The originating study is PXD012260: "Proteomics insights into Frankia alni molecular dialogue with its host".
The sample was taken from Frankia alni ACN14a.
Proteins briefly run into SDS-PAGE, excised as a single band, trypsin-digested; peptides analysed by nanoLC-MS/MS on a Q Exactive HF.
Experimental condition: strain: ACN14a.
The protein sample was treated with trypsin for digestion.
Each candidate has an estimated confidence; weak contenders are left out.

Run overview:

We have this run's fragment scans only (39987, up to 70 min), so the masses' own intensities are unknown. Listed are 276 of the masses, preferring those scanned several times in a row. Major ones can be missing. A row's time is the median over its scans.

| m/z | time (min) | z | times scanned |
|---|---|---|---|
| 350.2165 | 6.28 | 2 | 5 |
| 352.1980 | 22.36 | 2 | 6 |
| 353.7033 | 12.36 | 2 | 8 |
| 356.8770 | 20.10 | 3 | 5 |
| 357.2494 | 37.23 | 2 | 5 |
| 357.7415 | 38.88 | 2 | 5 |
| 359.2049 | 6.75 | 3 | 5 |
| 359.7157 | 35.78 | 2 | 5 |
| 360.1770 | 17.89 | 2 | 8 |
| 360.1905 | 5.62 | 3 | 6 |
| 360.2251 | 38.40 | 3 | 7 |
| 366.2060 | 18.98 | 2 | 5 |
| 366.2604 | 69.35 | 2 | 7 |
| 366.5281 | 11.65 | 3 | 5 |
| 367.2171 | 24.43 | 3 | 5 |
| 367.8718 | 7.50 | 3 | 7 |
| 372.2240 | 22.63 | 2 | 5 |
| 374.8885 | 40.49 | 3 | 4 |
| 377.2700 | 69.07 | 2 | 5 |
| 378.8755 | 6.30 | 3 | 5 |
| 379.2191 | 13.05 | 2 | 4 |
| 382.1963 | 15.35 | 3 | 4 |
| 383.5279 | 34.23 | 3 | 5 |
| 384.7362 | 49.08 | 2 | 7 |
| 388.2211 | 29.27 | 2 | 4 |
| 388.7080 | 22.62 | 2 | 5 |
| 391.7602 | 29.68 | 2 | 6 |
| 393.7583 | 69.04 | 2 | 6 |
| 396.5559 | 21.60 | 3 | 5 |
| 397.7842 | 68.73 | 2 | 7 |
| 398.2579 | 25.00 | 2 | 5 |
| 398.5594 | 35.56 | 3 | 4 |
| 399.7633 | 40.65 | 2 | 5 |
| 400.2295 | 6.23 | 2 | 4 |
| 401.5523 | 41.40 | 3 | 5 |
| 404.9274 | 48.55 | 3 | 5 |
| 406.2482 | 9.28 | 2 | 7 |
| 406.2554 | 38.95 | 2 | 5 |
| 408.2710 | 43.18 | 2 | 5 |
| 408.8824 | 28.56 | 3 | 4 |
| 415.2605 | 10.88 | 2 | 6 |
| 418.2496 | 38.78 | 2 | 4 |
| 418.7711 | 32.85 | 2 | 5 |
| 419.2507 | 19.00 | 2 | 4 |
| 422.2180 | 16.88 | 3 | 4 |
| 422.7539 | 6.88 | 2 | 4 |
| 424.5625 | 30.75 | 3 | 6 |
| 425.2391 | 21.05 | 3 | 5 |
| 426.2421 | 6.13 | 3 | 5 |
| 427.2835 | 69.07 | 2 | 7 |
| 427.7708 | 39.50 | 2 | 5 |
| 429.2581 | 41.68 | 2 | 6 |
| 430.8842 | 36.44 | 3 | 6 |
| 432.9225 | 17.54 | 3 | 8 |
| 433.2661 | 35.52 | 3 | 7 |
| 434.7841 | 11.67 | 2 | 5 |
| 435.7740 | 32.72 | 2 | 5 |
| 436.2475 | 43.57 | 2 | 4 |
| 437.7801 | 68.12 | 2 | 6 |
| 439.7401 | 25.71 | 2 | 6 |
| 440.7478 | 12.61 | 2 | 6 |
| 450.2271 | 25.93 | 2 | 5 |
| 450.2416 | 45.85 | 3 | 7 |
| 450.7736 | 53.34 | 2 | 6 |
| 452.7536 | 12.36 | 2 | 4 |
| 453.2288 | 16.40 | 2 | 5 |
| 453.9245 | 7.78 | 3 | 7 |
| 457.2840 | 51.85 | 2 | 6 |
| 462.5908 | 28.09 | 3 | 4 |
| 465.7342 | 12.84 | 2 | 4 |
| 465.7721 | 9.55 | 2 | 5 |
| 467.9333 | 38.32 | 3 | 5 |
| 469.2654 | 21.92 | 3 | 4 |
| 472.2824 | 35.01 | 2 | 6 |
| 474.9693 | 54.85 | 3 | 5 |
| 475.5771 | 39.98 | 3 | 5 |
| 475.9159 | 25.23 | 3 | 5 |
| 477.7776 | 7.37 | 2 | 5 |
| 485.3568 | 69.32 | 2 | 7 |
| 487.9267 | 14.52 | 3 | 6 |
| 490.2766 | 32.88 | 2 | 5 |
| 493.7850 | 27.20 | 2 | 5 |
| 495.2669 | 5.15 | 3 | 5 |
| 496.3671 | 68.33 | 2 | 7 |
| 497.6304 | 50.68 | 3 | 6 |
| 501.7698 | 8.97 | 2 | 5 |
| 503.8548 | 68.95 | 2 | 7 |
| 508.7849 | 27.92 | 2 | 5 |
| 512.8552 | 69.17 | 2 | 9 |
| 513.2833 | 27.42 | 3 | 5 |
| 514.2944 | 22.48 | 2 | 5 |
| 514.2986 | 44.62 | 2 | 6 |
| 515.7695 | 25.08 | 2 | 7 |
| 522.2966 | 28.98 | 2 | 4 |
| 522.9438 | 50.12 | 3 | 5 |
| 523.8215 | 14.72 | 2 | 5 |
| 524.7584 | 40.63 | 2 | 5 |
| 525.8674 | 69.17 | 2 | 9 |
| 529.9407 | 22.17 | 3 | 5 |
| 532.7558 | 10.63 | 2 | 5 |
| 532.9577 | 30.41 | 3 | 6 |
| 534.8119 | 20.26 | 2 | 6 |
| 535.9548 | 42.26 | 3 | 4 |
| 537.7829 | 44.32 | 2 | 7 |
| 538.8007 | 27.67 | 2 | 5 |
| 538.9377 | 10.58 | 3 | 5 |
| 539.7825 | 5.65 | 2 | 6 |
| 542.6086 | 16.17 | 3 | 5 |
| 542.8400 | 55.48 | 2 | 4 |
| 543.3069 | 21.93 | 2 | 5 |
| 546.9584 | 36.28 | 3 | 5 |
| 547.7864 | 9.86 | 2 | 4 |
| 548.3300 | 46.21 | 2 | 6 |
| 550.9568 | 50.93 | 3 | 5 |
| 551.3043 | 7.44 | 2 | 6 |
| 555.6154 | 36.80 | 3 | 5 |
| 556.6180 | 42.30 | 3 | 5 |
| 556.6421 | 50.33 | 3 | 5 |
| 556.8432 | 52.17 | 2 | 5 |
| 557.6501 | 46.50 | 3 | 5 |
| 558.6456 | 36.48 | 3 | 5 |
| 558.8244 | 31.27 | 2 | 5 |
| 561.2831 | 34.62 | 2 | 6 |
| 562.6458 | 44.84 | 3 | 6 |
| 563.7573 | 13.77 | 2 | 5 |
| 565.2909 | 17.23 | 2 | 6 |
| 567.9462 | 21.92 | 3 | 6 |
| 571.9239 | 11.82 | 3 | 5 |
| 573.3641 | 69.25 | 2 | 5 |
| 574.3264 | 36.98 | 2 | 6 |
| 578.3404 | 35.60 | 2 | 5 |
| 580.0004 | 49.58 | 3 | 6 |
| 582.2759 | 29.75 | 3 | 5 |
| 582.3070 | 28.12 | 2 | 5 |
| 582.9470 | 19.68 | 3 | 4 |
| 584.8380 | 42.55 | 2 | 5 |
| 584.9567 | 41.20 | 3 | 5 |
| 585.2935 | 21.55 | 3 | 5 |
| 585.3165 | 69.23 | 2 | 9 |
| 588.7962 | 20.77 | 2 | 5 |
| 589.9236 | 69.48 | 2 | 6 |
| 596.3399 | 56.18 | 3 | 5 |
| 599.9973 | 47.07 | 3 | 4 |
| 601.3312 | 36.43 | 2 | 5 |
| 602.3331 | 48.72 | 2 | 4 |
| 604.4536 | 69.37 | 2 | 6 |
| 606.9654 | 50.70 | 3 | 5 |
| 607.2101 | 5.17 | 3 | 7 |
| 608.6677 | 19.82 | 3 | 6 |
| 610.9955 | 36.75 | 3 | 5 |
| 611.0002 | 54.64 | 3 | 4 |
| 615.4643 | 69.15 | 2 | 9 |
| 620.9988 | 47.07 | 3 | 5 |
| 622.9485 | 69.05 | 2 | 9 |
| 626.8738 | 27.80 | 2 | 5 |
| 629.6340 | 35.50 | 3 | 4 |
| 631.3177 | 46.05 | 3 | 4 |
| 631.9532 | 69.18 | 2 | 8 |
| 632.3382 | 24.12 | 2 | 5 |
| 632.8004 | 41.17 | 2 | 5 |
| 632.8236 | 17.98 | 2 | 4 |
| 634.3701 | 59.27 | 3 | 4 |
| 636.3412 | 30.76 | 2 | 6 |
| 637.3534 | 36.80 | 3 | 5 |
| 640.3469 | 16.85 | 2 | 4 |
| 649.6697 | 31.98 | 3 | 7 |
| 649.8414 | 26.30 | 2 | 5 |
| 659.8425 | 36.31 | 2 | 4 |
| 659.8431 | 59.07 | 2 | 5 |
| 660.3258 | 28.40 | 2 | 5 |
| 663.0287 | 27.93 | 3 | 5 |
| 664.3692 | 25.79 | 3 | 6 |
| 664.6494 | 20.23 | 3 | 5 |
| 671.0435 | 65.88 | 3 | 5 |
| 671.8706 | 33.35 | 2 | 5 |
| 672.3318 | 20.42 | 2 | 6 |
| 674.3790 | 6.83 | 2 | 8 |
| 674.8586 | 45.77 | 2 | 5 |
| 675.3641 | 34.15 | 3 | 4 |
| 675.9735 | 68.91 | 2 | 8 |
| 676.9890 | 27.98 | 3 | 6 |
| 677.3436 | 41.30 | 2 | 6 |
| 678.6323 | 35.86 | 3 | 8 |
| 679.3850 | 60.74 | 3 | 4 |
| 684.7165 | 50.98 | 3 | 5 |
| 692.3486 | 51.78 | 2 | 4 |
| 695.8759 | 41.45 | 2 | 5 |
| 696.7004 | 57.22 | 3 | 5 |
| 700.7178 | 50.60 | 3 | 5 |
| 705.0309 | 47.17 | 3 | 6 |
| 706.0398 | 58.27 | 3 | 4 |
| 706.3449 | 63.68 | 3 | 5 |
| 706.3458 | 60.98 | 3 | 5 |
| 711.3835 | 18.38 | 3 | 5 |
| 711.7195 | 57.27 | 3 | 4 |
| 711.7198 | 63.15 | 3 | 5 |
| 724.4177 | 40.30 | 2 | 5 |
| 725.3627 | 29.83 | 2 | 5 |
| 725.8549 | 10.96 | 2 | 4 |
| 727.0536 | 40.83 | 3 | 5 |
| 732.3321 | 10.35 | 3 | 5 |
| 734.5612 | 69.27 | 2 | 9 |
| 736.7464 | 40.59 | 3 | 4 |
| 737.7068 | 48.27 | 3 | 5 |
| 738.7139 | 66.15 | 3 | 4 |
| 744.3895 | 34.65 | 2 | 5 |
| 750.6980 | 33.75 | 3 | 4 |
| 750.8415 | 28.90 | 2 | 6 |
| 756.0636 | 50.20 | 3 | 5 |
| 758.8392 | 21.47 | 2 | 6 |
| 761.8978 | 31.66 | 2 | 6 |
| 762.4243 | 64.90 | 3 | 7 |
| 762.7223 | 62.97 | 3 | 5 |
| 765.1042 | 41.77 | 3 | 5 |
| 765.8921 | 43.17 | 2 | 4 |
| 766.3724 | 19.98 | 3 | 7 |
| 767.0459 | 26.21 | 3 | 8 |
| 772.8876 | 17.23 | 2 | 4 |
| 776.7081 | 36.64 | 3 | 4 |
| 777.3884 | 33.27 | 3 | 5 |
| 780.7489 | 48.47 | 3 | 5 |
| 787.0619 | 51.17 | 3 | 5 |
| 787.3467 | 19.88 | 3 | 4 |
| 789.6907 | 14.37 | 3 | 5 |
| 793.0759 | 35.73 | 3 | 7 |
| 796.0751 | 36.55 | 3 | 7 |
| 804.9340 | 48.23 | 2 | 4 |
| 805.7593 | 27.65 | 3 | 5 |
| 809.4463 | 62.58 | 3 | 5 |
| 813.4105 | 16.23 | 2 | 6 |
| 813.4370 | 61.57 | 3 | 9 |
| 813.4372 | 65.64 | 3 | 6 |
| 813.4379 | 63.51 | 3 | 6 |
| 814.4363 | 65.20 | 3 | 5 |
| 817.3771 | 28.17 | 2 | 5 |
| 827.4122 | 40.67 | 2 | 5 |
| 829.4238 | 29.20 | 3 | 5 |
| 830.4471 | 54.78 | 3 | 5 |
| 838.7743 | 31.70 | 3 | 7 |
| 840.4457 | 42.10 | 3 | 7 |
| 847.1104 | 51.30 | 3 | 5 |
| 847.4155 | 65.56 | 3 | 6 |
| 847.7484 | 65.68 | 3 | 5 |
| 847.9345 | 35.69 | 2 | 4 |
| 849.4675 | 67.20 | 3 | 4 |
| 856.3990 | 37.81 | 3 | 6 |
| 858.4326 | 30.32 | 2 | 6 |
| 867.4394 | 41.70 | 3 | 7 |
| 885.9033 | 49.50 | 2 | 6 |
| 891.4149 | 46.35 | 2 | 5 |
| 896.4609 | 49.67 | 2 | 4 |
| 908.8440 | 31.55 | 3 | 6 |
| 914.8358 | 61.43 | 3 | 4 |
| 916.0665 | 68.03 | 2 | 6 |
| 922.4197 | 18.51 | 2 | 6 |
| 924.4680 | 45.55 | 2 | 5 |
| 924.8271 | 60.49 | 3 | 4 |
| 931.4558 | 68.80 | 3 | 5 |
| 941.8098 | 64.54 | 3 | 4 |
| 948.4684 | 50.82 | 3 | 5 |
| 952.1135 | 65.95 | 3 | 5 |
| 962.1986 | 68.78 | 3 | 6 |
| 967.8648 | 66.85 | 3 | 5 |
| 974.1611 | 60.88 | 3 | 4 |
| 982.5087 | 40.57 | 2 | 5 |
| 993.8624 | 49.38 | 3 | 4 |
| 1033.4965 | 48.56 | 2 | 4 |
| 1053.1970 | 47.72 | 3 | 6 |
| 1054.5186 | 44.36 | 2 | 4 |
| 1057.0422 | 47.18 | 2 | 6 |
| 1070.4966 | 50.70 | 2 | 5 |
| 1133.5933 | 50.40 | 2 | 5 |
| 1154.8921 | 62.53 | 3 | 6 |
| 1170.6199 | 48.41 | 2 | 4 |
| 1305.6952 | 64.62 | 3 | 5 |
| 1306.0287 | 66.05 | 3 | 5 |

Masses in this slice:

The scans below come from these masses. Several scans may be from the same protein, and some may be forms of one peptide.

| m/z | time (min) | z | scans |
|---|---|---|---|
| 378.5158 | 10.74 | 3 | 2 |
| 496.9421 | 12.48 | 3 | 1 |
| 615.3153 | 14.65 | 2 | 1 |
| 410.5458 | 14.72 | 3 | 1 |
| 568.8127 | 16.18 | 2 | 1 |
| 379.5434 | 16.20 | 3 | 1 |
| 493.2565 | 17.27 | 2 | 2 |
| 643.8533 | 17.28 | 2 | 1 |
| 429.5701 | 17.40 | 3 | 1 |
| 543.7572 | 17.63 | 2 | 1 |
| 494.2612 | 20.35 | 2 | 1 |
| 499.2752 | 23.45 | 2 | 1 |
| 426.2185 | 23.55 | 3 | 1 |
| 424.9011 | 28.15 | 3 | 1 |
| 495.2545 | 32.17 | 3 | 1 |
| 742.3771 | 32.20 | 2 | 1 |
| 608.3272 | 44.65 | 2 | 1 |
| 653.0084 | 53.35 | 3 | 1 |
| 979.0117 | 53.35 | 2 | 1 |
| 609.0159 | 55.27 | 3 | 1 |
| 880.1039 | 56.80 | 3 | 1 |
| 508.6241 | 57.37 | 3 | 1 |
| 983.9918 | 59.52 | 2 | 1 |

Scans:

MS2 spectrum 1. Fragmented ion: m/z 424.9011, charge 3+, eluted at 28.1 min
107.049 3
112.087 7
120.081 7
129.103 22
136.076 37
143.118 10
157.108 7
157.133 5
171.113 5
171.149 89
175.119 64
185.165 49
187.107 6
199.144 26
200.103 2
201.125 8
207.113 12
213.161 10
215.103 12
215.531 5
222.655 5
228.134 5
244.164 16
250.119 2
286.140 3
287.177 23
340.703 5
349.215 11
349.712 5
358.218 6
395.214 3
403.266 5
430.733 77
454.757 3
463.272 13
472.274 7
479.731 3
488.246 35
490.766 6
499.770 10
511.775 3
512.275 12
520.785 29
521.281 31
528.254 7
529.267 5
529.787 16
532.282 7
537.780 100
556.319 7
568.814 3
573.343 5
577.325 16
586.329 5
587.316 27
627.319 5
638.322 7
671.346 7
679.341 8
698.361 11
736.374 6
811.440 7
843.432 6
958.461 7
Interpretation: VVVDATDELRR (firm)
Source protein: Aminopeptidase N (FRAAL1606, Q0RQB5)
Fragment matches: 112.087 immonium R-NH3 | 157.108 y1-H2O+ | 171.149 a2+ | 175.119 y1+ | 187.107 int VD-CO | 199.144 b2+ | 215.103 int VD | 222.655 y3++ | 286.140 int VDA | 287.177 y4++ | 395.214 y6++ | 430.733 y7++ | 479.731 y8-NH3++ | 488.246 y8++ | 529.267 y9-NH3++ | 537.780 y9++ | 556.319 y4-NH3+ | 573.343 y4+ | 587.316 y10++ | 671.346 y5-NH3+ | 843.432 y7-NH3+ | 958.461 y8-NH3+
Probable co-eluting peptide: YAGAVLAVTHDR (3+, m/z 424.89): 528.254 y4+ | 627.319 y5+ | 698.361 y6+ | 811.440 y7+

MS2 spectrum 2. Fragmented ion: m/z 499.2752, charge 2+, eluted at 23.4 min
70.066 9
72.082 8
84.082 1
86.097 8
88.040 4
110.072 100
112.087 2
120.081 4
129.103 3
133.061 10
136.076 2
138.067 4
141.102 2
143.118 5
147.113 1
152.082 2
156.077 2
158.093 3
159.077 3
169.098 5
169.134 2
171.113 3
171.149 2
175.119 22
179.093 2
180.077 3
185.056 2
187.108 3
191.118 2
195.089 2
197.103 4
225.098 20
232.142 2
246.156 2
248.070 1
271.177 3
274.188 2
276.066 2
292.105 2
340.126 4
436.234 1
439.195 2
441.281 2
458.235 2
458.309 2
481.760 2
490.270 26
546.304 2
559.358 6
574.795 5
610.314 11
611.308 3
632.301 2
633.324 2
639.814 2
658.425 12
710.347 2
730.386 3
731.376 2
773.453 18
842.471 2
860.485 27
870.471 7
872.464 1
Interpretation: HSDVTAVLR (firm)
Source protein: Methyltransferase type 11 domain-containing protein (FRAAL4217, Q0RI13)
Fragment matches: 72.082 immonium V | 86.097 immonium L/I | 88.040 immonium D | 110.072 immonium H | 112.087 immonium R-NH3 | 143.118 int AV-CO | 158.093 y1-NH3+ | 171.113 int AV | 175.119 y1+ | 197.103 a2+ | 225.098 b2+ | 271.177 y2-NH3+ | 340.126 b3+ | 439.195 b4+ | 441.281 y4-NH3+ | 458.309 y4+ | 490.270 precursor-H2O++ | 559.358 y5+ | 658.425 y6+ | 710.347 b7+ | 773.453 y7+ | 842.471 y8-H2O+ | 860.485 y8+

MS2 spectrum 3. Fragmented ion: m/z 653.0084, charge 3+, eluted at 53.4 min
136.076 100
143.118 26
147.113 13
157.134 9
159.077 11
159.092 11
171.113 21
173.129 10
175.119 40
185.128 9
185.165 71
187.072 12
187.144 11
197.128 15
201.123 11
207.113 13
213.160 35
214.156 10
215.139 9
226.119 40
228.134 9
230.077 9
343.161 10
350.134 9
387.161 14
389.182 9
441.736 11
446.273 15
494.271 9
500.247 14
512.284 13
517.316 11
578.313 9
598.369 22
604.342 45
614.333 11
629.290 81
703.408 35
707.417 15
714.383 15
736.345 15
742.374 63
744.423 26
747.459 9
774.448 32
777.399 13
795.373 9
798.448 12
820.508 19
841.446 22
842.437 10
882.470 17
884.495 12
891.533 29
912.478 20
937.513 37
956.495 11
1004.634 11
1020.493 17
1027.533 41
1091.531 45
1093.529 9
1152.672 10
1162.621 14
Interpretation: QIATFAYPQYAVSAGTLR (good)
Source protein: Aminopeptidase N (FRAAL1606, Q0RQB5)
Fragment matches: 136.076 immonium Y | 175.119 y1+ | 214.156 a2+ | 389.182 int YPQ | 446.273 y4+ | 604.342 y6+ | 614.333 b6-H2O+ | 703.408 y7+ | 774.448 y8+ | 777.399 b7-H2O+ | 937.513 y9+ | 1162.621 y11+

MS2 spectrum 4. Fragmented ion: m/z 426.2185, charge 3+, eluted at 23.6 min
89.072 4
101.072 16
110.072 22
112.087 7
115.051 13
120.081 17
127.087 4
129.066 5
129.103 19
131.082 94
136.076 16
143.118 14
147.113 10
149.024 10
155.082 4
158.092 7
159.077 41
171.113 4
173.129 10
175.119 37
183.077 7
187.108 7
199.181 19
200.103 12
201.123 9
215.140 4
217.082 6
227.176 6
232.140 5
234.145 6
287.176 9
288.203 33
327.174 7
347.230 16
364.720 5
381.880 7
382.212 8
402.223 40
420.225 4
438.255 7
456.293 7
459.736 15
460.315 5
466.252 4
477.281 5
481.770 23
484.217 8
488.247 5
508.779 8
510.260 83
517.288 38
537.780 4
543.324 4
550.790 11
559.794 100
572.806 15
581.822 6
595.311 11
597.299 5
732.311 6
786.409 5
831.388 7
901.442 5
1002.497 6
Interpretation: SAVTDTERELR (good)
Source protein: Aminopeptidase N (FRAAL1606, Q0RQB5)
Fragment matches: 112.087 immonium R-NH3 | 131.082 a2+ | 143.118 int AV-CO | 158.092 y1-NH3+ | 159.077 b2+ | 171.113 int AV | 173.129 int VT-CO | 175.119 y1+ | 201.123 int VT | 217.082 int TD | 287.176 y4++ | 288.203 y2+ | 402.223 y6++ | 459.736 y7++ | 510.260 y8++ | 550.790 y9-H2O++ | 559.794 y9++ | 595.311 y10++ | 786.409 y6-NH3+ | 901.442 y7-NH3+

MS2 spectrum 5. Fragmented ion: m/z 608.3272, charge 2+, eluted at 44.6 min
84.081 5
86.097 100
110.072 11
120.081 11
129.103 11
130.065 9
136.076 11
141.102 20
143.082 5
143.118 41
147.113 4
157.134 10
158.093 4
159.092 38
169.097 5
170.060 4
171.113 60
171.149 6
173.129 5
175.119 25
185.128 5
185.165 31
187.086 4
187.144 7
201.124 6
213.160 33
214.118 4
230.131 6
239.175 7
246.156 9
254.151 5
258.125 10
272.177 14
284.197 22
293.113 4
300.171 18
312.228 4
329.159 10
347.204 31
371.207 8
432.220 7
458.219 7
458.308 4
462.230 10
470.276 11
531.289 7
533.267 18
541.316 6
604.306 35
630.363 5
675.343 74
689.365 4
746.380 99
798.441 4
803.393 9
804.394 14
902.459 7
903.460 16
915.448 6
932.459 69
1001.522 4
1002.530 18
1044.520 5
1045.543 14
Interpretation: AVIWAAAADATR (firm)
Source protein: Aminopeptidase N (FRAAL1606, Q0RQB5)
Fragment matches: 86.097 immonium L/I | 143.082 int AA | 143.118 a2+ | 158.093 y1-NH3+ | 159.092 immonium W | 171.113 b2+ | 175.119 y1+ | 185.165 int VI-CO | 213.160 int VI | 214.118 int AAA | 230.131 int WA-CO | 258.125 int WA | 272.177 int IW-CO | 284.197 b3+ | 300.171 int IW | 329.159 int WAA | 347.204 y3+ | 371.207 int IWA | 458.219 y9-NH3++ | 462.230 y4+ | 470.276 b4+ | 533.267 y5+ | 541.316 b5+ | 604.306 y6+ | 675.343 y7+ | 746.380 y8+ | 932.459 y9+ | 1045.543 y10+

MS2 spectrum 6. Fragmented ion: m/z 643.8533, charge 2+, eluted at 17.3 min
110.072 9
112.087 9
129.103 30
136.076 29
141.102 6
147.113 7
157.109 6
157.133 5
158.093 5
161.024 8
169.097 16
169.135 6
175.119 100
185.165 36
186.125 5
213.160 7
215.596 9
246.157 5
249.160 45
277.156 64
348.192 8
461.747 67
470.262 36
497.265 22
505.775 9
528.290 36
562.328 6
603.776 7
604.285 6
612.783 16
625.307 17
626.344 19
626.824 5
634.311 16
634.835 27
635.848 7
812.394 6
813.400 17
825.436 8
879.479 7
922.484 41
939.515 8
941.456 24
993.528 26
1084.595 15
Interpretation: YLAPSARPGAGAR (firm)
Source protein: Aminopeptidase N (FRAAL1606, Q0RQB5)
Fragment matches: 112.087 immonium R-NH3 | 136.076 immonium Y | 141.102 int AP-CO | 157.109 y1-H2O+ | 158.093 y1-NH3+ | 169.097 int AP | 175.119 y1+ | 246.157 y2+ | 249.160 a2+ | 277.156 b2+ | 348.192 b3+ | 461.747 y10-NH3++ | 470.262 y10++ | 497.265 y11-NH3++ | 505.775 y11++ | 528.290 y6+ | 825.436 y9-NH3+ | 922.484 y10-NH3+ | 939.515 y10+ | 993.528 y11-NH3+

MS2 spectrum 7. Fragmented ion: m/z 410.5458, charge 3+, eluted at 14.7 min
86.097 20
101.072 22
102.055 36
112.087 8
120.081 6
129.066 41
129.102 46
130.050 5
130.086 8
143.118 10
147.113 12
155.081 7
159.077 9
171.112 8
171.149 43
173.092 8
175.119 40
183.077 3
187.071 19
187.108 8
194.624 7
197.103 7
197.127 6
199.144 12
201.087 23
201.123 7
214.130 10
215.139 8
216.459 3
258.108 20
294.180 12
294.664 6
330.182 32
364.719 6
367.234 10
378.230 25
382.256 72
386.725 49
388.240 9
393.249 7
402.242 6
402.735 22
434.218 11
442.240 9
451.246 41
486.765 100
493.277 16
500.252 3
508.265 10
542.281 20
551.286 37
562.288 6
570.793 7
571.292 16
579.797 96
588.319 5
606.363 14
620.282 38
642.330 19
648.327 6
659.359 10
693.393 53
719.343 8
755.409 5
Interpretation: AGEAEIAAEGRR (firm)
Source protein: Aminopeptidase N (FRAAL1606, Q0RQB5)
Fragment matches: 86.097 immonium L/I | 101.072 a2+ | 102.055 immonium E | 112.087 immonium R-NH3 | 129.066 b2+ | 159.077 int GE-CO | 173.092 int EA-CO | 175.119 y1+ | 183.077 int EA-H2O | 187.071 int GE | 194.624 y3++ | 201.087 int EA | 214.130 int GR | 258.108 b3+ | 294.664 y5++ | 330.182 y6++ | 386.725 y7++ | 388.240 y3+ | 442.240 y8-H2O++ | 451.246 y8++ | 486.765 y9++ | 500.252 y4-NH3+ | 542.281 y10-H2O++ | 551.286 y10++ | 570.793 y11-H2O++ | 571.292 y5-NH3+ | 579.797 y11++ | 588.319 y5+ | 642.330 y6-NH3+ | 659.359 y6+ | 755.409 y7-NH3+

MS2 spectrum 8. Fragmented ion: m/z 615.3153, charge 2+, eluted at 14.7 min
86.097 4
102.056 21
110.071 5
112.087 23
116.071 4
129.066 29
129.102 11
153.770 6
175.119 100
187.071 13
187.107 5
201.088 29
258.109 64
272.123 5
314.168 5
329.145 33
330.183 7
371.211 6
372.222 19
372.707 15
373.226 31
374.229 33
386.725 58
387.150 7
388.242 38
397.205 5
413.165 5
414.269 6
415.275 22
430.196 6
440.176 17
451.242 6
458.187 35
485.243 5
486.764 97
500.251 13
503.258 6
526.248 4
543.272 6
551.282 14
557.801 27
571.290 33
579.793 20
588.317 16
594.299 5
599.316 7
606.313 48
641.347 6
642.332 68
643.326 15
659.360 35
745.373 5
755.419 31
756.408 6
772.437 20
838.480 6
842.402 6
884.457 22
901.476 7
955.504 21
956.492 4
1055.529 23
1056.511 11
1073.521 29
The same neutral mass as scan 7, in a different charge state and at about the same time. Recurring here: scan 7's y5+, y6+, y6++, y7++, y8++, y9++, y10++ and y11++.
Interpretation: AGEAEIAAEGRR (firm)
Source protein: Aminopeptidase N (FRAAL1606, Q0RQB5)
Fragment matches: 86.097 immonium L/I | 102.056 immonium E | 112.087 immonium R-NH3 | 129.066 b2+ | 175.119 y1+ | 187.071 int GE | 201.088 int EA | 258.109 b3+ | 272.123 int AAE | 314.168 int AEI | 329.145 b4+ | 330.183 y6++ | 371.211 y3-NH3+ | 386.725 y7++ | 387.150 int GEAE | 388.242 y3+ | 430.196 a5+ | 440.176 b5-H2O+ | 451.242 y8++ | 458.187 b5+ | 486.764 y9++ | 500.251 y4-NH3+ | 551.282 y10++ | 571.290 y5-NH3+ | 579.793 y11++ | 588.317 y5+ | 606.313 precursor-H2O++ | 641.347 y6-H2O+ | 642.332 y6-NH3+ | 659.360 y6+ | 755.419 y7-NH3+ | 772.437 y7+ | 842.402 b9+ | 884.457 y8-NH3+ | 901.476 y8+ | 955.504 y9-NH3+

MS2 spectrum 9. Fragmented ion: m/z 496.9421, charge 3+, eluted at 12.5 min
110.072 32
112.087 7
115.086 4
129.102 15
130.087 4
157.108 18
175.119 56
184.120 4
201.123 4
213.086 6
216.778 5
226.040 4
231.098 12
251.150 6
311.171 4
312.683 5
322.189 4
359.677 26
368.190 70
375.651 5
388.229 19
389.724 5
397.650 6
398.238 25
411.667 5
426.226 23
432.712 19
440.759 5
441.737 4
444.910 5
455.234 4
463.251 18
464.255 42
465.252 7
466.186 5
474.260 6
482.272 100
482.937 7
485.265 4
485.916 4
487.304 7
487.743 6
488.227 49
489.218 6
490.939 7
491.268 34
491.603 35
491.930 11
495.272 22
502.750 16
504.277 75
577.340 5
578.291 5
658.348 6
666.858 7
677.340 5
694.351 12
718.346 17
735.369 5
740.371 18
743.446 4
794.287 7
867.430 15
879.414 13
Interpretation: RLPDPDRPRPGGR (good)
Source protein: Methyltransferase type 11 domain-containing protein (FRAAL4217, Q0RI13)
Fragment matches: 112.087 immonium R-NH3 | 157.108 y1-H2O+ | 175.119 y1+ | 213.086 int PD | 389.724 y7-NH3++ | 398.238 y7++ | 444.910 y12+++ | 465.252 int PRPGG | 474.260 b8++ | 482.272 b4+ | 490.939 precursor-H2O+++ | 491.268 precursor-NH3+++ | 491.603 precursor-NH3+++ M+1 | 495.272 y9-H2O++ | 504.277 y9++ | 658.348 y12-NH3++ | 666.858 y12++ | 694.351 b6+

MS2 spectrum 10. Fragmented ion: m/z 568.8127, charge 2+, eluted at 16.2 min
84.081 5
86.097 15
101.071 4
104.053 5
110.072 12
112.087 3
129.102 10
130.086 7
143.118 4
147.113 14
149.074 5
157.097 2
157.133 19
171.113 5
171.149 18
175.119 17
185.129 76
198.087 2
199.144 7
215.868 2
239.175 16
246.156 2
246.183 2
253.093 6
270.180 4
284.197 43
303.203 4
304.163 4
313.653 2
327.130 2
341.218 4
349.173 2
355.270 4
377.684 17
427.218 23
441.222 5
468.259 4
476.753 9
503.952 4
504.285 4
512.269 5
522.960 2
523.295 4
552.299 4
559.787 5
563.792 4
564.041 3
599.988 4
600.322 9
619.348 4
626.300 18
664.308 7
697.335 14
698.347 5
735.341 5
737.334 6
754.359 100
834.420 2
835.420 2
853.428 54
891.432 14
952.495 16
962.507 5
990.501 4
Interpretation: LAVVGAGQHER (firm)
Source protein: Methyltransferase type 11 domain-containing protein (FRAAL4217, Q0RI13)
Fragment matches: 86.097 immonium L/I | 101.071 immonium Q | 110.072 immonium H | 112.087 immonium R-NH3 | 129.102 int VG-CO | 143.118 int AV-CO | 157.097 int VG | 157.133 a2+ | 171.113 int AV | 171.149 int VV-CO | 175.119 y1+ | 185.129 b2+ | 199.144 int VV | 270.180 int AVV | 284.197 b3+ | 304.163 y2+ | 313.653 y5++ | 349.173 y6++ | 377.684 y7++ | 427.218 y8++ | 441.222 y3+ | 476.753 y9++ | 512.269 y10++ | 626.300 y5+ | 697.335 y6+ | 737.334 y7-NH3+ | 754.359 y7+ | 835.420 y8-H2O+ | 853.428 y8+ | 952.495 y9+ | 962.507 b10+

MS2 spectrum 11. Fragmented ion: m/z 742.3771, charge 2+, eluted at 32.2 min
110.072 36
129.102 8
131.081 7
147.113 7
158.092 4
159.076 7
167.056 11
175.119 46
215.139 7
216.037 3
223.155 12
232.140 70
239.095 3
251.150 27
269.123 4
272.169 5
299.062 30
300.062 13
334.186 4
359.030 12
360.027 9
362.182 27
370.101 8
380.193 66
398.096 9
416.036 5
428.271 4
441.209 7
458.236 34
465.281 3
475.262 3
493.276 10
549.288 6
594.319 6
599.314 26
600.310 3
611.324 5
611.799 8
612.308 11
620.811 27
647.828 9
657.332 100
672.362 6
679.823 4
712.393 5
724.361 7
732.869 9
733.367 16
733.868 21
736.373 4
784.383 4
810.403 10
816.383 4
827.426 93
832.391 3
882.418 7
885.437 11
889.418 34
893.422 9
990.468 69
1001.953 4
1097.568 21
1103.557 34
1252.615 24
Interpretation: EIHLTGC[+57.0215]TIPADR picked at isotope +1 (good)
Fragment matches: 110.072 immonium H | 131.081 int TG-CO | 158.092 y1-NH3+ | 159.076 int TG | 175.119 y1+ | 215.139 a2+ | 223.155 int IH-CO | 251.150 int IH | 362.182 b3-H2O+ | 380.193 b3+ | 441.209 y4-NH3+ | 458.236 y4+ | 465.281 a4+ | 475.262 b4-H2O+ | 493.276 b4+ | 594.319 b5+ | 611.799 y11-H2O++ | 620.811 y11++ | 672.362 y6+ | 732.869 precursor-H2O++ | 733.367 precursor-NH3++ | 733.868 precursor-NH3++ M+1 | 832.391 y7+ | 889.418 y8+ | 990.468 y9+ | 1103.557 y10+

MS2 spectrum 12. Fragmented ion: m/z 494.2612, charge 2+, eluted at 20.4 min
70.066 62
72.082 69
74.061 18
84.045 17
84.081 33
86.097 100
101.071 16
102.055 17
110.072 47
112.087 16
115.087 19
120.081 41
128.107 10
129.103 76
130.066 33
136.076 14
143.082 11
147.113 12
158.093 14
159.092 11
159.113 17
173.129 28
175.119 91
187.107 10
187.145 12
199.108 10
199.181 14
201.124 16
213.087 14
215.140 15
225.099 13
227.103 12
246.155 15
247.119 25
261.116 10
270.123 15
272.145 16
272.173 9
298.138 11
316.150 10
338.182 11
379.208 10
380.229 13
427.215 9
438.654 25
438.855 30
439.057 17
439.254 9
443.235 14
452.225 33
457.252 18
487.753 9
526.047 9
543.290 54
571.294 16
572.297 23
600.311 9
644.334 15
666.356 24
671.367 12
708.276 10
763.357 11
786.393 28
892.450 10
Interpretation: ETLTPAEAR (good)
Source protein: Methyltransferase type 11 domain-containing protein (FRAAL4217, Q0RI13)
Fragment matches: 70.066 immonium P | 74.061 immonium T | 84.045 immonium E-H2O | 86.097 immonium L/I | 102.055 a1+ | 112.087 immonium R-NH3 | 158.093 y1-NH3+ | 175.119 y1+ | 213.087 b2-H2O+ | 246.155 y2+ | 272.145 y5++ | 298.138 int PAE | 379.208 y7++ | 427.215 b4-H2O+ | 543.290 y5+ | 644.334 y6+

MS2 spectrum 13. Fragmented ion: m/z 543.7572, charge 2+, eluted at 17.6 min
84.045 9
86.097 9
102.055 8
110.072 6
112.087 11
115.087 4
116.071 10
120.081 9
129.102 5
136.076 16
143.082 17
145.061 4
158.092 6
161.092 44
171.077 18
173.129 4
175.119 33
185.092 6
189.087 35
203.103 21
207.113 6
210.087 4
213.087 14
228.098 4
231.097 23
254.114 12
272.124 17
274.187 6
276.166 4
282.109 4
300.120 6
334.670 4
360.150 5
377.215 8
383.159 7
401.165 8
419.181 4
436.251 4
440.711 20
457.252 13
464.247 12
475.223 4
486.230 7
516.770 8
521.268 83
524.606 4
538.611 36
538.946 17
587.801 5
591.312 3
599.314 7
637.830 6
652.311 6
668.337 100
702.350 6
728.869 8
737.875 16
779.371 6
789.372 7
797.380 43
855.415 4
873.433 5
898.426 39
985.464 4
Interpretation: TSTEFGSTTR (firm)
Source protein: Aminopeptidase N (FRAAL1606, Q0RQB5)
Fragment matches: 84.045 immonium E-H2O | 102.055 immonium E | 112.087 immonium R-NH3 | 120.081 immonium F | 145.061 int GS | 158.092 y1-NH3+ | 161.092 a2+ | 171.077 b2-H2O+ | 175.119 y1+ | 185.092 int TT-H2O | 189.087 b2+ | 203.103 int TT | 213.087 int TE-H2O | 231.097 int TE | 272.124 b3-H2O+ | 276.166 y2+ | 334.670 y6++ | 377.215 y3+ | 401.165 b4-H2O+ | 419.181 b4+ | 440.711 y8-H2O++ | 464.247 y4+ | 521.268 y5+ | 668.337 y6+ | 779.371 y7-H2O+ | 797.380 y7+ | 898.426 y8+ | 985.464 y9+

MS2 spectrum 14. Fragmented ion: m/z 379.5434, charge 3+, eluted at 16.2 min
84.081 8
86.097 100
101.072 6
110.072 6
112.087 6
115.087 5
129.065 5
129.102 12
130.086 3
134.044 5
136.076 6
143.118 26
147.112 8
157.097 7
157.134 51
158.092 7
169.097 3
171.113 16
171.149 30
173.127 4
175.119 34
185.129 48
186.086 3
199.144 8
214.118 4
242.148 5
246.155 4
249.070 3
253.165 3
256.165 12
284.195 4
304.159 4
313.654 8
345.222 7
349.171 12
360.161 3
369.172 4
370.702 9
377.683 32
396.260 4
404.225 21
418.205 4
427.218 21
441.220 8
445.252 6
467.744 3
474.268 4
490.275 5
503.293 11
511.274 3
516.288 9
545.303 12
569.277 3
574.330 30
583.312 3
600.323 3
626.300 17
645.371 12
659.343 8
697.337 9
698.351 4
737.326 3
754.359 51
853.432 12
The same neutral mass as scan 10, in a different charge state and at about the same time. Recurring here: that scan's y5+, y5++, y6+, y6++, y7+, y7++, y8+ and y8++.
Interpretation: LAVVGAGQHER (firm)
Source protein: Methyltransferase type 11 domain-containing protein (FRAAL4217, Q0RI13)
Fragment matches: 86.097 immonium L/I | 101.072 immonium Q | 110.072 immonium H | 112.087 immonium R-NH3 | 129.065 int GA | 129.102 int VG-CO | 143.118 int AV-CO | 157.097 int VG | 157.134 a2+ | 158.092 y1-NH3+ | 171.113 int AV | 171.149 int VV-CO | 175.119 y1+ | 185.129 b2+ | 186.086 int GQ | 199.144 int VV | 256.165 int VVG | 284.195 b3+ | 304.159 y2+ | 313.654 y5++ | 349.171 y6++ | 369.172 y7-NH3++ | 377.683 y7++ | 427.218 y8++ | 441.220 y3+ | 467.744 y9-H2O++ | 569.277 y4+ | 626.300 y5+ | 697.337 y6+ | 737.326 y7-NH3+ | 754.359 y7+ | 853.432 y8+

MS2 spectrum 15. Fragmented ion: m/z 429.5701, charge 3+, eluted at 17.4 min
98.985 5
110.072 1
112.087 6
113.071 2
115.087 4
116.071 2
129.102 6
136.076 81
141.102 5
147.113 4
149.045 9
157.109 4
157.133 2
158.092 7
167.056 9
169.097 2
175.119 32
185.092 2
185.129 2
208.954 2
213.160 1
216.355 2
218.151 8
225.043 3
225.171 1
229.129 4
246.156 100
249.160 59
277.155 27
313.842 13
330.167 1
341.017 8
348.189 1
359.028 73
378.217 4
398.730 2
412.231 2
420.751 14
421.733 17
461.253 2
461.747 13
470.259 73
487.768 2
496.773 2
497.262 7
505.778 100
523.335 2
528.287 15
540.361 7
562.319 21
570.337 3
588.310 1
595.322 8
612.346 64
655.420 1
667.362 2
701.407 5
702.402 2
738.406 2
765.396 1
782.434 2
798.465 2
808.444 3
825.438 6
The same neutral mass as scan 6, at another charge and at about the same time. Shared peaks include scan 6's b2+, b3+, y1+, y2+, y6+, y10++ and y11++.
Interpretation: YLAPSARPGAGAR (firm)
Source protein: Aminopeptidase N (FRAAL1606, Q0RQB5)
Fragment matches: 112.087 immonium R-NH3 | 136.076 immonium Y | 141.102 int AP-CO | 157.109 y1-H2O+ | 157.133 int LA-CO | 158.092 y1-NH3+ | 169.097 int AP | 175.119 y1+ | 185.092 int PS | 185.129 int LA | 229.129 y2-NH3+ | 246.156 y2+ | 249.160 a2+ | 277.155 b2+ | 313.842 y10+++ | 348.189 b3+ | 378.217 y8++ | 412.231 int PSAR | 421.733 y9++ | 461.253 y10-H2O++ | 461.747 y10-NH3++ | 470.259 y10++ | 496.773 y11-H2O++ | 497.262 y11-NH3++ | 505.778 y11++ | 528.287 y6+ | 562.319 y12++ | 667.362 y7-NH3+ | 738.406 y8-NH3+ | 825.438 y9-NH3+

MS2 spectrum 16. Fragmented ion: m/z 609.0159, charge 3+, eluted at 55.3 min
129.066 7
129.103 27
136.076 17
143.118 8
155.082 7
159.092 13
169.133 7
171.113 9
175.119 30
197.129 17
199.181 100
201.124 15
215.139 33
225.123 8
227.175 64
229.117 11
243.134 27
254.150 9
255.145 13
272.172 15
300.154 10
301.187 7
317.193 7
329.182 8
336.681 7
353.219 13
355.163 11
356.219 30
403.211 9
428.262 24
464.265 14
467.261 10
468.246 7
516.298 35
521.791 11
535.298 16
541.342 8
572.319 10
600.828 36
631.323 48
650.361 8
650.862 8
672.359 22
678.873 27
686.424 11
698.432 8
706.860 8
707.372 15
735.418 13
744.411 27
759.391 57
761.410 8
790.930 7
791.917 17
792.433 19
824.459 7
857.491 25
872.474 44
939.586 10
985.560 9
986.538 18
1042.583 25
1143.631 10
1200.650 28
Interpretation: LLEIGVGTGLISHAFAAR (firm)
Source protein: Methyltransferase type 11 domain-containing protein (FRAAL4217, Q0RI13)
Fragment matches: 143.118 int IG-CO | 171.113 int IG | 175.119 y1+ | 199.181 a2+ | 201.124 int IS | 215.139 int LE-CO | 225.123 int LE-H2O | 227.175 b2+ | 243.134 int LE | 300.154 int EIG | 317.193 y3+ | 329.182 int GTGL | 336.681 y6++ | 356.219 b3+ | 464.265 y4+ | 521.791 y10++ | 535.298 y5+ | 572.319 y11++ | 600.828 y12++ | 650.361 y13++ | 650.862 y13++ M+1 | 672.359 y6+ | 678.873 y14++ | 735.418 y15++ | 759.391 y7+ | 790.930 y16-H2O++ | 872.474 y8+ | 985.560 y9+ | 1042.583 y10+ | 1143.631 y11+ | 1200.650 y12+

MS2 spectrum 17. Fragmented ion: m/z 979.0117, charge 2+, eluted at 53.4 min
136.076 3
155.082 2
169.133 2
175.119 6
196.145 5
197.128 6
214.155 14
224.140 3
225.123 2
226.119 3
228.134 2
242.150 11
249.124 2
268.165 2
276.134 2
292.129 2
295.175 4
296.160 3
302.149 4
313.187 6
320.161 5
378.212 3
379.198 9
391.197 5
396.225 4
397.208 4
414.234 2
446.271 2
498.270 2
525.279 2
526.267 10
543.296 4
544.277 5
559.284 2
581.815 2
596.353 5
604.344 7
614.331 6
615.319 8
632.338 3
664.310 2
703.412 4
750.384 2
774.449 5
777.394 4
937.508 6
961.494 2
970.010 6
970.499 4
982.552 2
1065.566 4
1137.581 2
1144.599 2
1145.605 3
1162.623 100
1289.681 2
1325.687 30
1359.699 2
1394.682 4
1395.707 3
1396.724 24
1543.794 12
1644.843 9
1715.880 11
Same neutral mass as scan 3, at another charge and at about the same time. Shared peaks include that scan's y1+, y4+, y6+, y7+, y8+, y9+ and y11+.
Interpretation: QIATFAYPQYAVSAGTLR (firm)
Source protein: Aminopeptidase N (FRAAL1606, Q0RQB5)
Fragment matches: 136.076 immonium Y | 175.119 y1+ | 214.155 a2+ | 224.140 b2-H2O+ | 225.123 b2-NH3+ | 226.119 int PQ | 242.150 b2+ | 249.124 int TF | 292.129 int QY | 295.175 b3-H2O+ | 296.160 b3-NH3+ | 302.149 int ATF-H2O | 313.187 b3+ | 320.161 int ATF | 391.197 int ATFA | 396.225 b4-H2O+ | 397.208 b4-NH3+ | 414.234 b4+ | 446.271 y4+ | 543.296 b5-H2O+ | 544.277 b5-NH3+ | 559.284 int PQYAV | 581.815 y11++ | 604.344 y6+ | 614.331 b6-H2O+ | 615.319 b6-NH3+ | 632.338 b6+ | 703.412 y7+ | 774.449 y8+ | 777.394 b7-H2O+ | 937.508 y9+ | 970.010 precursor-H2O++ | 970.499 precursor-NH3++ | 1065.566 y10+ | 1145.605 y11-NH3+ | 1162.623 y11+ | 1325.687 y12+ | 1396.724 y13+ | 1543.794 y14+ | 1644.843 y15+ | 1715.880 y16+

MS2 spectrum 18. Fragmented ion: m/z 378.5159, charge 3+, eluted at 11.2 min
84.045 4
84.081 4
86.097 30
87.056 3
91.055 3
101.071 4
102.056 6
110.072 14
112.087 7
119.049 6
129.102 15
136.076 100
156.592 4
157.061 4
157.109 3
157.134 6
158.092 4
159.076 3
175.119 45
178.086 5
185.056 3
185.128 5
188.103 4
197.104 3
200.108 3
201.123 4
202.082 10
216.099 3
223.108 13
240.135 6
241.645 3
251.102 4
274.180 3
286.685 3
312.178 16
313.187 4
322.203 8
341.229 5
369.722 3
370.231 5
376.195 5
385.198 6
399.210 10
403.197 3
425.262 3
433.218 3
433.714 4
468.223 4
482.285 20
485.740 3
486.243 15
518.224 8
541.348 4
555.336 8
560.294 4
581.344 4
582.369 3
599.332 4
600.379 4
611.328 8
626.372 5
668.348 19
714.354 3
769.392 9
Interpretation: YSNTGEGLHR (firm)
Source protein: Aminopeptidase N (FRAAL1606, Q0RQB5)
Fragment matches: 84.045 immonium E-H2O | 86.097 immonium L/I | 87.056 immonium N | 102.056 immonium E | 110.072 immonium H | 112.087 immonium R-NH3 | 136.076 immonium Y | 156.592 y2++ | 157.109 y1-H2O+ | 158.092 y1-NH3+ | 159.076 int TG | 175.119 y1+ | 188.103 int NT-CO | 202.082 int SN | 216.099 int NT | 223.108 a2+ | 241.645 y4++ | 251.102 b2+ | 312.178 y2+ | 376.195 y7-H2O++ | 385.198 y7++ | 425.262 y3+ | 433.218 y8-H2O++ | 433.714 y8-NH3++ | 482.285 y4+ | 485.740 y9++ | 611.328 y5+ | 668.348 y6+ | 769.392 y7+

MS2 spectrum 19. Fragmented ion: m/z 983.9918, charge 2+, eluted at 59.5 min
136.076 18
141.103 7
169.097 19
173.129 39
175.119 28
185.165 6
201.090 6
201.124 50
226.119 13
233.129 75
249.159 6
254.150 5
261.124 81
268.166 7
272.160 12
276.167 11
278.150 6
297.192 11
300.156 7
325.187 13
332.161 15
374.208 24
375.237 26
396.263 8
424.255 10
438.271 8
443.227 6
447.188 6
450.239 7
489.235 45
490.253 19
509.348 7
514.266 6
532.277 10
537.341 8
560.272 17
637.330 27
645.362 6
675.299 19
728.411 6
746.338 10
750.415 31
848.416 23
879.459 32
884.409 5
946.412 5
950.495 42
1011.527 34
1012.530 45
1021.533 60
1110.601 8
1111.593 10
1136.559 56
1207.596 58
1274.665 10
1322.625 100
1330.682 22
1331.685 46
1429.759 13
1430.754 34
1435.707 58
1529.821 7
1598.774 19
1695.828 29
Interpretation: SLAPYLDADAAEIFDVTR (firm)
Source protein: Aminopeptidase N (FRAAL1606, Q0RQB5)
Fragment matches: 136.076 immonium Y | 141.103 int AP-CO | 169.097 int AP | 173.129 a2+ | 175.119 y1+ | 201.124 b2+ | 233.129 int PY-CO | 254.150 b3-H2O+ | 261.124 int PY | 272.160 b3+ | 276.167 y2+ | 300.156 int LDA | 332.161 int APY | 374.208 int PYL | 375.237 y3+ | 489.235 int PYLD | 514.266 b5-H2O+ | 532.277 b5+ | 560.272 y10-NH3++ | 637.330 y5+ | 645.362 b6+ | 675.299 int PYLDAD | 750.415 y6+ | 848.416 y15++ | 879.459 y7+ | 950.495 y8+ | 1021.533 y9+ | 1136.559 y10+ | 1207.596 y11+ | 1322.625 y12+ | 1435.707 y13+ | 1598.774 y14+ | 1695.828 y15+

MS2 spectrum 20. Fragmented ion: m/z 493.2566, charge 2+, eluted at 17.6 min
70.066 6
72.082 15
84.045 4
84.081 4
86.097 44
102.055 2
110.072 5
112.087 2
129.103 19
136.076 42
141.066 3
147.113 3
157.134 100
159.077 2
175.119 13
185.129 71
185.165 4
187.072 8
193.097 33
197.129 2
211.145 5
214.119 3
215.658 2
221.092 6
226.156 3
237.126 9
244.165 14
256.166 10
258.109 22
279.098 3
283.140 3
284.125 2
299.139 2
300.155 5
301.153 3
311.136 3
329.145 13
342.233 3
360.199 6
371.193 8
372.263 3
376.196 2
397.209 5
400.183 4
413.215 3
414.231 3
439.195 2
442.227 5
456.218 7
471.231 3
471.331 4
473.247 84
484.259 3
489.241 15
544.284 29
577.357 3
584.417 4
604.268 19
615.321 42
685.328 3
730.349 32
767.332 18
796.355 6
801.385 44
Interpretation: ALADAAPGSGR (firm)
Source protein: Aminopeptidase N (FRAAL1606, Q0RQB5)
Fragment matches: 70.066 immonium P | 86.097 immonium L/I | 112.087 immonium R-NH3 | 157.134 a2+ | 159.077 int AD-CO | 175.119 y1+ | 185.129 b2+ | 187.072 int AD | 237.126 y5++ | 256.166 b3+ | 258.109 int ADA | 300.155 int LAD | 329.145 int ADAA | 371.193 b4+ | 376.196 y4+ | 442.227 b5+ | 456.218 y5-NH3+ | 473.247 y5+ | 544.284 y6+ | 615.321 y7+ | 730.349 y8+ | 801.385 y9+
Probable co-eluting peptide: GYYDEANR (2+, m/z 494.21): 221.092 b2+ | 360.199 y3+ | 489.241 y4+ | 604.268 y5+ | 767.332 y6+

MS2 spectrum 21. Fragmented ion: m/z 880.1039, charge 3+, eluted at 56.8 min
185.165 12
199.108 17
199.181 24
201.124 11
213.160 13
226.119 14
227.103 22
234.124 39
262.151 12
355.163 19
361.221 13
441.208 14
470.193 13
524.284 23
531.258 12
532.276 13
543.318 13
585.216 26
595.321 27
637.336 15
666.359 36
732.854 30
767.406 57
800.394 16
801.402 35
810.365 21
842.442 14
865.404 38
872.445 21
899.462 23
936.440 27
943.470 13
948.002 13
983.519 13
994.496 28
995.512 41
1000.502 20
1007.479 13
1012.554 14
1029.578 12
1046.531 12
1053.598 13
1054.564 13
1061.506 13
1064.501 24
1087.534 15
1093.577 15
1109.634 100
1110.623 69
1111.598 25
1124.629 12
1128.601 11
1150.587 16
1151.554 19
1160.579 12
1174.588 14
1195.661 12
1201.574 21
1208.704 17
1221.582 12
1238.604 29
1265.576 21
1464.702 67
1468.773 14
Interpretation: LIGATAEGFWQPEQDDLTAAYVSR (good)
Source protein: Aminopeptidase N (FRAAL1606, Q0RQB5)
Fragment matches: 199.181 a2+ | 262.151 y2+ | 355.163 int QPE | 361.221 y3+ | 470.193 int PEQD | 524.284 y4+ | 585.216 int PEQDD | 595.321 y5+ | 666.359 y6+ | 732.854 y13++ | 767.406 y7+ | 842.442 b9-H2O+ | 995.512 y9+ | 1046.531 b10+ | 1174.588 b11+ | 1221.582 y11-NH3+ | 1238.604 y11+ | 1464.702 y13+

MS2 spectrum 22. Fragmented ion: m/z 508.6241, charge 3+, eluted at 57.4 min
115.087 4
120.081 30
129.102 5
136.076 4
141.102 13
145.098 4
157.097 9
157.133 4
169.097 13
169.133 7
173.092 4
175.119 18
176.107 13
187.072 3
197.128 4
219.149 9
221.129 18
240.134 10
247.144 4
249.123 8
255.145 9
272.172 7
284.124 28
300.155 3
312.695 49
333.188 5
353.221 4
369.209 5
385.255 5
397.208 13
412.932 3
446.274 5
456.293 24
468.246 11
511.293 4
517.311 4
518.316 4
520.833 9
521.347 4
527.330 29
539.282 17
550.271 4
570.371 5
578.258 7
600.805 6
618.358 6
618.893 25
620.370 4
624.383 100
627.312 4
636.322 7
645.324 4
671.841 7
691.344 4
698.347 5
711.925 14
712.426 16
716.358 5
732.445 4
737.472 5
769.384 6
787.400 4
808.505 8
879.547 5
Interpretation: FTPADLAALPAALPR (firm)
Source protein: Aminopeptidase N (FRAAL1606, Q0RQB5)
Fragment matches: 120.081 immonium F | 141.102 int PA-CO | 169.097 int PA | 175.119 y1+ | 187.072 int AD | 221.129 a2+ | 240.134 int PAA | 249.123 b2+ | 255.145 y2-NH3+ | 272.172 y2+ | 284.124 int PAD | 300.155 int ADL | 312.695 y6++ | 353.221 int AALP | 385.255 y3+ | 397.208 int PADL | 456.293 y4+ | 468.246 int PADLA | 527.330 y5+ | 539.282 int PADLAA | 624.383 y6+ | 627.312 b6-H2O+ | 645.324 b6+ | 698.347 b7-H2O+ | 716.358 b7+ | 737.472 y7+ | 769.384 b8-H2O+ | 787.400 b8+ | 808.505 y8+ | 879.547 y9+
Probable co-eluting peptide: FVTAGDVVLTALGTR (3+, m/z 507.29): 247.144 b2+ | 333.188 y3+ | 446.274 y4+ | 517.311 y5+ | 618.358 y6+

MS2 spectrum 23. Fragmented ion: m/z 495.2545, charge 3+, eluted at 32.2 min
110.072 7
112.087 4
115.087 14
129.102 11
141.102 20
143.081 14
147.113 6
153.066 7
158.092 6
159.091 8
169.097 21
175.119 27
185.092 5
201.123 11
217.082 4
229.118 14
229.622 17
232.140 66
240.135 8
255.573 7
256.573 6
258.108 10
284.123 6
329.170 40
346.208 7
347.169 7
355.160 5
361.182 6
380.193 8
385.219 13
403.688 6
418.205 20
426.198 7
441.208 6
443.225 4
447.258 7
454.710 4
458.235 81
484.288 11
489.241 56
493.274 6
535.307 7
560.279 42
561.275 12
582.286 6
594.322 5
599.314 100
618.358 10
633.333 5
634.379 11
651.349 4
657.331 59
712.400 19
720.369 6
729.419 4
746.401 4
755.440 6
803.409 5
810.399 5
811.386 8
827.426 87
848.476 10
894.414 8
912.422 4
Interpretation: RVEVDIDPAAADGR (firm)
Source protein: Aminopeptidase N (FRAAL1606, Q0RQB5)
Fragment matches: 112.087 immonium R-NH3 | 115.087 int AA-CO | 141.102 int PA-CO | 143.081 int AA | 158.092 y1-NH3+ | 169.097 int PA | 175.119 y1+ | 201.123 int VE-CO | 229.118 int VE | 232.140 y2+ | 240.135 int PAA | 258.108 int AAD | 284.123 int DPA | 329.170 y7++ | 347.169 y3+ | 355.160 int DPAA | 385.219 b3+ | 418.205 y4+ | 426.198 int PAAAD | 443.225 y9++ | 484.288 b4+ | 489.241 y5+ | 560.279 y6+ | 582.286 b5-NH3+ | 599.314 b5+ | 657.331 y7+ | 712.400 b6+ | 810.399 b7-NH3+ | 827.426 b7+

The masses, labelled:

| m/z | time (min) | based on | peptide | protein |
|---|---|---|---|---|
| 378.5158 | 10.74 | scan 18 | YSNTGEGLHR | Aminopeptidase N (Q0RQB5) |
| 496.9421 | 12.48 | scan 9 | RLPDPDRPRPGGR | Methyltransferase type 11 domain-containing protein (Q0RI13) |
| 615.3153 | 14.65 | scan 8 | AGEAEIAAEGRR | Aminopeptidase N (Q0RQB5) |
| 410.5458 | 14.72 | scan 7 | AGEAEIAAEGRR | Aminopeptidase N (Q0RQB5) |
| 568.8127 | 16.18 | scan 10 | LAVVGAGQHER | Methyltransferase type 11 domain-containing protein (Q0RI13) |
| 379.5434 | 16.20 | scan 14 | LAVVGAGQHER | Methyltransferase type 11 domain-containing protein (Q0RI13) |
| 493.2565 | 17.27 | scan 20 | ALADAAPGSGR | Aminopeptidase N (Q0RQB5) |
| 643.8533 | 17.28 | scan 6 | YLAPSARPGAGAR | Aminopeptidase N (Q0RQB5) |
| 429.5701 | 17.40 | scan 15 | YLAPSARPGAGAR | Aminopeptidase N (Q0RQB5) |
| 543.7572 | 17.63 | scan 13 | TSTEFGSTTR | Aminopeptidase N (Q0RQB5) |
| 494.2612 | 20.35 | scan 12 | ETLTPAEAR | Methyltransferase type 11 domain-containing protein (Q0RI13) |
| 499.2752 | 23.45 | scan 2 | HSDVTAVLR | Methyltransferase type 11 domain-containing protein (Q0RI13) |
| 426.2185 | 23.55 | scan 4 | SAVTDTERELR | Aminopeptidase N (Q0RQB5) |
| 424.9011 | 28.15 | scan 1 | VVVDATDELRR | Aminopeptidase N (Q0RQB5) |
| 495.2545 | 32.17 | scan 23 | RVEVDIDPAAADGR | Aminopeptidase N (Q0RQB5) |
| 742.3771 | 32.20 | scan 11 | EIHLTGC[+57.0215]TIPADR picked at isotope +1 | - |
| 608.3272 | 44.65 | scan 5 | AVIWAAAADATR | Aminopeptidase N (Q0RQB5) |
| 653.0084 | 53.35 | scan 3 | QIATFAYPQYAVSAGTLR | Aminopeptidase N (Q0RQB5) |
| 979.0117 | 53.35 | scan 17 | QIATFAYPQYAVSAGTLR | Aminopeptidase N (Q0RQB5) |
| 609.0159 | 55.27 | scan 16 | LLEIGVGTGLISHAFAAR | Methyltransferase type 11 domain-containing protein (Q0RI13) |
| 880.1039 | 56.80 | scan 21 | LIGATAEGFWQPEQDDLTAAYVSR | Aminopeptidase N (Q0RQB5) |
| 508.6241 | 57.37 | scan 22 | FTPADLAALPAALPR | Aminopeptidase N (Q0RQB5) |
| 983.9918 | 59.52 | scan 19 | SLAPYLDADAAEIFDVTR | Aminopeptidase N (Q0RQB5) |

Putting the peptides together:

- Scans 1, 3, 4, 5, 6, 7, 8, 13, 15, 17, 18, 19, 20, 21, 22 and 23: 13 peptides of Aminopeptidase N (FRAAL1606, Q0RQB5). These scans cover residues 32-41, 120-129, 230-247, 295-305, 524-537, 566-580, 588-599, 640-652, 660-670, 723-734, 774-797, 816-833 and 851-861 of its 869 residues.
- Scans 2, 9, 10, 12, 14 and 16: 5 peptides of Methyltransferase type 11 domain-containing protein (FRAAL4217, Q0RI13). These scans cover residues 40-57, 129-148, 190-198 and 230-242 of its 271 residues.